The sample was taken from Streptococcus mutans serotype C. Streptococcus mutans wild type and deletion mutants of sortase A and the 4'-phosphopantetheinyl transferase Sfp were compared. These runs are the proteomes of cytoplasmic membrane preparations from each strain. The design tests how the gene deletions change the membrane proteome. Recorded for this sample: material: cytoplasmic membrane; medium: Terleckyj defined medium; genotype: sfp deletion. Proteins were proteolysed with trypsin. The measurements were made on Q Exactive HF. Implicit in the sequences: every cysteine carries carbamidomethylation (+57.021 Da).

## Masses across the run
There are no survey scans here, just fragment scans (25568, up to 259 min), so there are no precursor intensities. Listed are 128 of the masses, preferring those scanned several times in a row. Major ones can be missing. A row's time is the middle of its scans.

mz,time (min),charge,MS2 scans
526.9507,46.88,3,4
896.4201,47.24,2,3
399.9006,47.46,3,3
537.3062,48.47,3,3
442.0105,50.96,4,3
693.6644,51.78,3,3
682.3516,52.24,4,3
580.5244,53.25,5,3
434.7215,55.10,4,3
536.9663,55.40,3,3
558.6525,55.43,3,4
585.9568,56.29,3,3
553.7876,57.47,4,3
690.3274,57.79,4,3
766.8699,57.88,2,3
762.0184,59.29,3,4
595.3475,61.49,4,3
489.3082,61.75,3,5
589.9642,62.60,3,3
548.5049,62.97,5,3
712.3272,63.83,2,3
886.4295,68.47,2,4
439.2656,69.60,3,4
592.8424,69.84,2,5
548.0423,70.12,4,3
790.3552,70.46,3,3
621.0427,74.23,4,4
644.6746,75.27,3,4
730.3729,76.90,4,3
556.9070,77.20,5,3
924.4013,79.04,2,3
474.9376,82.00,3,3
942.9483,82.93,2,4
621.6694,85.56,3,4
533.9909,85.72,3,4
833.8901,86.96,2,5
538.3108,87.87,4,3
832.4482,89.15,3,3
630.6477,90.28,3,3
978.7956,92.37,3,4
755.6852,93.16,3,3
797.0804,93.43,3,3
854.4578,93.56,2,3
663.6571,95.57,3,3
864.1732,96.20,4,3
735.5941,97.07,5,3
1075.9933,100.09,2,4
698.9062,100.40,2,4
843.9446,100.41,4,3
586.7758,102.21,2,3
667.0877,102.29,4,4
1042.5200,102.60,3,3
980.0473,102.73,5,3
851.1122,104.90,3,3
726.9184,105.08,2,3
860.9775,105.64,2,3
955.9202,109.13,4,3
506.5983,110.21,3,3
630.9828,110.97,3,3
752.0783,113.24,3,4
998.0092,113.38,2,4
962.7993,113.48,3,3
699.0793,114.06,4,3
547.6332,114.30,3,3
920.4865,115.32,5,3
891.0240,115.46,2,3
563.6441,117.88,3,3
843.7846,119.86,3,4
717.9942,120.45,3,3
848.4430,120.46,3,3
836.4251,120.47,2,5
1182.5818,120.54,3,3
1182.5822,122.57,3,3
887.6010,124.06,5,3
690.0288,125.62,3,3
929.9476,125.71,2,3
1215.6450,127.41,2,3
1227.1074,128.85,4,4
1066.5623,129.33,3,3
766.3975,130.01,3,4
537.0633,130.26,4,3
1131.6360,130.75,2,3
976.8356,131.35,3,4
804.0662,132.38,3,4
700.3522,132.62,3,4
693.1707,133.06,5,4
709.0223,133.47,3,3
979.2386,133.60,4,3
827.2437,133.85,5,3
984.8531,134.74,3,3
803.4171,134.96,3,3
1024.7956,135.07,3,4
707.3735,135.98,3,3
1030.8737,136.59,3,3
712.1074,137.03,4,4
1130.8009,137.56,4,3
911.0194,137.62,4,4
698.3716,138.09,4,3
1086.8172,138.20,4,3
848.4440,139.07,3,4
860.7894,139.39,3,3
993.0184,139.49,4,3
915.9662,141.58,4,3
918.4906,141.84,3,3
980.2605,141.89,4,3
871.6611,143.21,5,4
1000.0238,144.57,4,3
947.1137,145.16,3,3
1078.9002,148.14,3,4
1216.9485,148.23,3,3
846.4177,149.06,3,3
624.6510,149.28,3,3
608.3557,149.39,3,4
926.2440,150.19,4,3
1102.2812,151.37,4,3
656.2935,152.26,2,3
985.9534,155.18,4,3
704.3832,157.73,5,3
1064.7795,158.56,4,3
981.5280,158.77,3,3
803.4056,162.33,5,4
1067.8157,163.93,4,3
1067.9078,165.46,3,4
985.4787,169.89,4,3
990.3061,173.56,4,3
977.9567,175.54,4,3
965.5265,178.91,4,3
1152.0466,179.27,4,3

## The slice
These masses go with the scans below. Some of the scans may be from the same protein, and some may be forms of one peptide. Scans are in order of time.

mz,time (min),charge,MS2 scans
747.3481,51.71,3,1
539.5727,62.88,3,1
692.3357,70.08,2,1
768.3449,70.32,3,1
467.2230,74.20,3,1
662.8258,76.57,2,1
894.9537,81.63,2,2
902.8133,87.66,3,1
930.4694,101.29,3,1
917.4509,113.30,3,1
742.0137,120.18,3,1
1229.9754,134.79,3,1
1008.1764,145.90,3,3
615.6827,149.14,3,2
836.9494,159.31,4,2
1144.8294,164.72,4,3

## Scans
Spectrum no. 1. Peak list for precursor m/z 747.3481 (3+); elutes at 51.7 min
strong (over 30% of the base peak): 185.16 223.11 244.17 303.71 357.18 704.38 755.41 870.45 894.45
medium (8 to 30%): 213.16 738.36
What each peak is:
b4	357.18
b9	870.45
Interpretation: AGIDTIAIDDVTGFPEMM(ox)DGR
Posterior probability: 0.35
Alternatives: AGIDTIAIDDVTGFPEM(ox)MDGR (confidence 0.25); another sequence or form (confidence 0.40)

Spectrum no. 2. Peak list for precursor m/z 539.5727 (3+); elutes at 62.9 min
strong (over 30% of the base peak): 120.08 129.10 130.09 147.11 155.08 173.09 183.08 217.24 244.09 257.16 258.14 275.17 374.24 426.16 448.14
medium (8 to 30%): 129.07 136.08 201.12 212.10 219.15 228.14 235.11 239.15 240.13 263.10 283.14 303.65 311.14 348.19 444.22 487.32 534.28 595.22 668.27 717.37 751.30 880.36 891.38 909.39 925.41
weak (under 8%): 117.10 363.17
What each peak is: no ion series assigned
Interpretation: none found

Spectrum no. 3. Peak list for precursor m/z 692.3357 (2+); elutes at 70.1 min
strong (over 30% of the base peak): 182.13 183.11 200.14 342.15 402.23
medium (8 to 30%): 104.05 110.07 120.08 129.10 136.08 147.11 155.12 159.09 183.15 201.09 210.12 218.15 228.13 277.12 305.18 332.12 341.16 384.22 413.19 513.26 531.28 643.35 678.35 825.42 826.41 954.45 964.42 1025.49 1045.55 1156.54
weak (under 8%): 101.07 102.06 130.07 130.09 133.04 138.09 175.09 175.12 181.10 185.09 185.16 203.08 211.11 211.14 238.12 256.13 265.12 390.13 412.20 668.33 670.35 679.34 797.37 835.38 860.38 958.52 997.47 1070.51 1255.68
What each peak is:
a1	101.07
E immonium	102.06
M immonium	104.05
F immonium	120.08
y1-H2O	129.10
y1-NH3	130.09
y1	147.11
internal MA-CO	175.09
internal PS	185.09
a2	200.14
internal AE	201.09
internal MA	203.08
b2-H2O	210.12
b2-NH3	211.11
y2	218.15
b2	228.13
internal PSA-H2O	238.12
internal PSA	256.13
internal EF	277.12
y3	305.18
internal MAE	332.12
b3-H2O	341.16
b3-NH3	342.15
y4-H2O	384.22
y4	402.23
b4-H2O	412.20
b4-NH3	413.19
y5	531.28
y6	678.35
y7	825.42
b7-H2O	835.38
y8	954.45
b8-H2O	964.42
y9	1025.49
y10	1156.54
Interpretation: QVMAEFFEPSAK
Posterior probability: 0.99

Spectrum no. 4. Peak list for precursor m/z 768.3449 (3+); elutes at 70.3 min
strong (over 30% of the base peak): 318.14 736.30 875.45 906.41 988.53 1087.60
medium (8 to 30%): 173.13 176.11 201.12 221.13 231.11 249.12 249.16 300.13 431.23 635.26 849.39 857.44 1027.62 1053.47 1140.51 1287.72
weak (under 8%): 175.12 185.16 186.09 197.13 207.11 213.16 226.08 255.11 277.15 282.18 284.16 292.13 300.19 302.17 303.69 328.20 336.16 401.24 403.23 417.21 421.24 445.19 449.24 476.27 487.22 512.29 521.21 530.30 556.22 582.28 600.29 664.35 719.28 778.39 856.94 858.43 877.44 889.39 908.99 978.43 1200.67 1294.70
What each peak is:
y1	175.12
a2	249.16
b2	277.15
internal SFG	292.13
y8-NH3++	445.19
y4	521.21
y5	635.26
b6-NH3	719.28
b6	736.30
b7	849.39
y8-NH3	889.39
y8	906.41
b8	978.43
y9	1053.47
y10	1140.51
Interpretation: IYQGCNIENASFGLTNCGER
Posterior probability: 0.99
Further peaks fit a co-eluting peptide: FTSIVLPNSTSIEK, 2+, precursor 768.42. Ions: b2 249.12, b3 336.16, b4 449.24, y4 476.27, y6 664.35, y7 778.39, y8 875.45, y9 988.53, y10 1087.60, y11 1200.67, y12 1287.72

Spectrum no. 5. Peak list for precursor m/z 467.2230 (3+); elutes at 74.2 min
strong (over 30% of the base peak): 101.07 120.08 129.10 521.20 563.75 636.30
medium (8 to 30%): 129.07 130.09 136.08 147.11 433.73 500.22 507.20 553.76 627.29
What each peak is:
a1	101.07
F immonium	120.08
y1-H2O	129.10
y1-NH3	130.09
y1	147.11
y11-H2O++	627.29
y11++	636.30
Interpretation: QVM(ox)AEFFEPSAK
Posterior probability: 0.60
Alternatives: another sequence or form (confidence 0.40)

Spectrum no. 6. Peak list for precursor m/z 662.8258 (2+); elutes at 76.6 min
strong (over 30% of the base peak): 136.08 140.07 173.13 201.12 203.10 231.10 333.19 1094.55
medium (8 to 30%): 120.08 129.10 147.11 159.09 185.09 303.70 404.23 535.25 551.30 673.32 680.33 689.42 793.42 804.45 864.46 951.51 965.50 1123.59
What each peak is:
F immonium	120.08
y1-H2O	129.10
y1	147.11
W immonium	159.09
a2	203.10
b2	231.10
y2	333.19
y3	404.23
y4	551.30
y5	680.33
y6	793.42
y7	864.46
y8	965.50
y9	1094.55
Interpretation: TEETALEFAWK
Posterior probability: 0.99

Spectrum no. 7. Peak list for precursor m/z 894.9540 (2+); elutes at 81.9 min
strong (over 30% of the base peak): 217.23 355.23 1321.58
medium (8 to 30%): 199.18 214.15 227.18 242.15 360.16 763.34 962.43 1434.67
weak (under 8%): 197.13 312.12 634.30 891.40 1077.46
What each peak is:
a2	199.18
internal LQ-CO	214.15
b2	227.18
internal LQ	242.15
b3	355.23
internal PFD	360.16
y6	634.30
y7	763.34
y8	891.40
y9	962.43
y10	1077.46
y12	1321.58
y13	1434.67
Interpretation: ILQLPFDAQEASEAEK
Posterior probability: 0.99

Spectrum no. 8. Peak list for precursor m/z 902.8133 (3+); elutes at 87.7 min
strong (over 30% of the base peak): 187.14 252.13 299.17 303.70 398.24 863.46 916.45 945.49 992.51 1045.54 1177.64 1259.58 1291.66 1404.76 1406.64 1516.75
What each peak is:
y7	863.46
y17++	945.49
y8	992.51
y19++	1045.54
y10	1177.64
y11	1291.66
y12	1404.76
Interpretation: ALPTAYSIASAQQLNGKELSFNNIR
Posterior probability: 0.90

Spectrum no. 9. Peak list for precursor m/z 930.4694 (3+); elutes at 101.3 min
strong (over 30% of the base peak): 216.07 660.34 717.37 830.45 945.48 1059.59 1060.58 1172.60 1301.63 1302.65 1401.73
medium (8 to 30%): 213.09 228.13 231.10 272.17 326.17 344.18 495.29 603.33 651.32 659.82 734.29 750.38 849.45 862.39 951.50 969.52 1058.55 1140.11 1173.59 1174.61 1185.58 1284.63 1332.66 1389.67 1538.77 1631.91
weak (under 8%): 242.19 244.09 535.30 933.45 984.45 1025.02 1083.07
What each peak is:
b2-H2O	213.09
internal NI	228.13
b2	231.10
internal LK	242.19
internal EN	244.09
b3-H2O	326.17
b3	344.18
y5	603.33
y12++	651.32
b12++	659.82
y6	660.34
y7	717.37
y8	830.45
y9	945.48
b9-H2O	951.50
b9	969.52
y10	1058.55
y11	1172.60
y12-NH3	1284.63
y12	1301.63
b13	1389.67
Interpretation: ETILKPDATYADAVENIDIGGPSMLR
Posterior probability: 0.99

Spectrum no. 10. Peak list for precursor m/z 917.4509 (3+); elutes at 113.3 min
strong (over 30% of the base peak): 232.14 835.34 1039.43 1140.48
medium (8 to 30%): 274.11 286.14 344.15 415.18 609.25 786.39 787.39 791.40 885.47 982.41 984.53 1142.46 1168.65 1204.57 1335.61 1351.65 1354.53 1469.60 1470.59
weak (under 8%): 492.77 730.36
What each peak is:
y2	232.14
internal GID	286.14
internal IDD	344.15
internal AIDD	415.18
b10++	492.77
y5	609.25
y7	835.34
y8	982.41
b10	984.53
y9	1039.43
y10	1140.48
b12	1168.65
y13	1469.60
y13 M+1	1470.59
Interpretation: VALDKAGIDTIAIDDVTGFPEMMDGR
Posterior probability: 0.90

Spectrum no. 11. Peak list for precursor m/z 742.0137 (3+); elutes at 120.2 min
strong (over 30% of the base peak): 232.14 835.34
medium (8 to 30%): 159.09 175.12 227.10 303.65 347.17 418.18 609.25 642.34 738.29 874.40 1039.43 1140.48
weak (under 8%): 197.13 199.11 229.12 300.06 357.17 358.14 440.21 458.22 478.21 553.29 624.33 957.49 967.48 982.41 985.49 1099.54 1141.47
Against scan 10, this peptide measures about 526.31 Da lighter. Recurring here: that scan's y2, y5, y7, y8, y9 and y10. Moved by the same mass: scan 10's b10 to 458.22 (b5 here), b12 to 642.34 (b7 here).
What each peak is:
y1	175.12
internal PE-CO	199.11
internal PE	227.10
internal ID	229.12
y2	232.14
y3	347.17
b4	357.17
internal PEM	358.14
y7++	418.18
b5-H2O	440.21
b5	458.22
y4	478.21
b6-H2O	553.29
y5	609.25
b7-H2O	624.33
b7	642.34
y6	738.29
y7	835.34
a10	957.49
b10-H2O	967.48
y8	982.41
b10	985.49
y9	1039.43
y10	1140.48
Interpretation: AGIDTIAIDDVTGFPEMMDGR
Posterior probability: 0.99

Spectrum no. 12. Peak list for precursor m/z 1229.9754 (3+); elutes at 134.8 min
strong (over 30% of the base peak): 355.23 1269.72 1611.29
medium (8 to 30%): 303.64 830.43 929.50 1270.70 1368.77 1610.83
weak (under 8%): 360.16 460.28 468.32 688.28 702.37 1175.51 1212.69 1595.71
What each peak is:
b3	355.23
internal PFD	360.16
y4	460.28
b4	468.32
y6	702.37
y7	830.43
y8	929.50
y11	1212.69
y12	1269.72
y13	1368.77
y30++	1610.83
Interpretation: ILQLPFDAQEASEAEKEYTGVVGGLLVQNQDVVK
Posterior probability: 0.90

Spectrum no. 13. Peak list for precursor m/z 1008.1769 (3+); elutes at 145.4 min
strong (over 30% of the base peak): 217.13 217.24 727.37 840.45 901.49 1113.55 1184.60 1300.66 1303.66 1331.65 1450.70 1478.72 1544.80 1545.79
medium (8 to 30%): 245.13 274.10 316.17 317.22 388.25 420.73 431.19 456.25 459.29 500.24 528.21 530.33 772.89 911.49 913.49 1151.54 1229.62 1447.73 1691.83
What each peak is:
internal FP-CO	217.13
internal FP	245.13
internal ASD	274.10
internal PFA	316.17
y3	317.22
y4	388.25
b8++	420.73
b9++	456.25
y5	459.29
b4	500.24
y6	530.33
b7	727.37
y15++	772.89
b8	840.45
y9	901.49
b9	911.49
b11	1113.55
b12	1184.60
y12	1229.62
y13	1300.66
a13	1303.66
b13	1331.65
y14	1447.73
b14	1478.72
y15	1544.80
y15 M+1	1545.79
y16	1691.83
Interpretation: DRLDGAVLASDAFFPFADNVEEIAAAGIK
Posterior probability: 0.99

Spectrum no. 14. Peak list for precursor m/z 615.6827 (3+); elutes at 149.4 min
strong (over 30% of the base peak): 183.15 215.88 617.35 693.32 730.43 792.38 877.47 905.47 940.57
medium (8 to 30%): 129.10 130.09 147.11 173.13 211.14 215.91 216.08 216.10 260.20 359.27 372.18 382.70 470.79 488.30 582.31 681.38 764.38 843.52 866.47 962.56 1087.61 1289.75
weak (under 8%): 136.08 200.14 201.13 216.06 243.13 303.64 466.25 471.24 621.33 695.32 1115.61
What each peak is: no ion series assigned
Interpretation: unassigned

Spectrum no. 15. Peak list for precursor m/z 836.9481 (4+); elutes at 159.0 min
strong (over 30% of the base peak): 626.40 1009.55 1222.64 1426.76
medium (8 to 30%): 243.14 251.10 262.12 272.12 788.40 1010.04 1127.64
What each peak is:
internal NF	262.12
b3	272.12
y5	626.40
b8	788.40
y17++	1009.55
y9	1127.64
y21++	1222.64
Interpretation: EAALAANFIPETVYDTLVEAVHNHLPLLQR
Posterior probability: 0.60
Alternatives: another sequence or form (confidence 0.40)

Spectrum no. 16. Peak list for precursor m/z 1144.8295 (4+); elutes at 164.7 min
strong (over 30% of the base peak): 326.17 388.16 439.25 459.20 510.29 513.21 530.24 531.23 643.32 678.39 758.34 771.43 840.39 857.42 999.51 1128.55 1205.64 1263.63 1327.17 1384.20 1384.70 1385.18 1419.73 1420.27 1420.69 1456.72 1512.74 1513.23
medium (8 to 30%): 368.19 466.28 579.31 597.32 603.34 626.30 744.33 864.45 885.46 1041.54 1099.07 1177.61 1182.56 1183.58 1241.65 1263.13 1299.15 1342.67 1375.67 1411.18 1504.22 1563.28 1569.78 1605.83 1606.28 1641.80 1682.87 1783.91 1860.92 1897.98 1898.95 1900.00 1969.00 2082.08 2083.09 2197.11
What each peak is: no ion series assigned
Interpretation: not identified

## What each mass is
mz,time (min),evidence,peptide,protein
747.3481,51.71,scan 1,AGIDTIAIDDVTGFPEMM(ox)DGR (only a guess),"purH, if the peptide is right"
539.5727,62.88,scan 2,no label,-
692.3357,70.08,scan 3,QVMAEFFEPSAK,Cytidine deaminase (A0AAX1K3L4)
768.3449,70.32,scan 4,IYQGCNIENASFGLTNCGER,Cytidine deaminase (A0AAX1K3L4)
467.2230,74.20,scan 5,QVM(ox)AEFFEPSAK (uncertain),"Cytidine deaminase (A0AAX1K3L4), if the peptide is right"
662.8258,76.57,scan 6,TEETALEFAWK,purH
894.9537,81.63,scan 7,ILQLPFDAQEASEAEK,purH
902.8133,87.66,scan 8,ALPTAYSIASAQQLNGKELSFNNIR,purH
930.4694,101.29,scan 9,ETILKPDATYADAVENIDIGGPSMLR,purH
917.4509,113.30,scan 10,VALDKAGIDTIAIDDVTGFPEMMDGR,purH
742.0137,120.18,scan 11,AGIDTIAIDDVTGFPEMMDGR,purH
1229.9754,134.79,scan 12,ILQLPFDAQEASEAEKEYTGVVGGLLVQNQDVVK,purH
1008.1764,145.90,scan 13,DRLDGAVLASDAFFPFADNVEEIAAAGIK,purH
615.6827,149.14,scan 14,no label,-
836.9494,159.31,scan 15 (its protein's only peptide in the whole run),EAALAANFIPETVYDTLVEAVHNHLPLLQR (uncertain),"pepB, if the peptide is right (rests on one peptide)"
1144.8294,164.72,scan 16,no label,-

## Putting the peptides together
- Scans 3 and 4: 2 peptides of Cytidine deaminase (IGS65_002660, A0AAX1K3L4). These scans cover residues 36-55 and 90-101 of its 128 residues. Scan 5 may belong here too.
- Scans 6, 7, 8, 9, 10, 11, 12 and 13: 8 peptides of Bifunctional purine biosynthesis protein PurH (purH, Q8DWK8). These scans cover residues 37-62, 107-132, 228-252, 351-384, 401-411 and 452-480 of its 515 residues. Scan 1 may belong here too.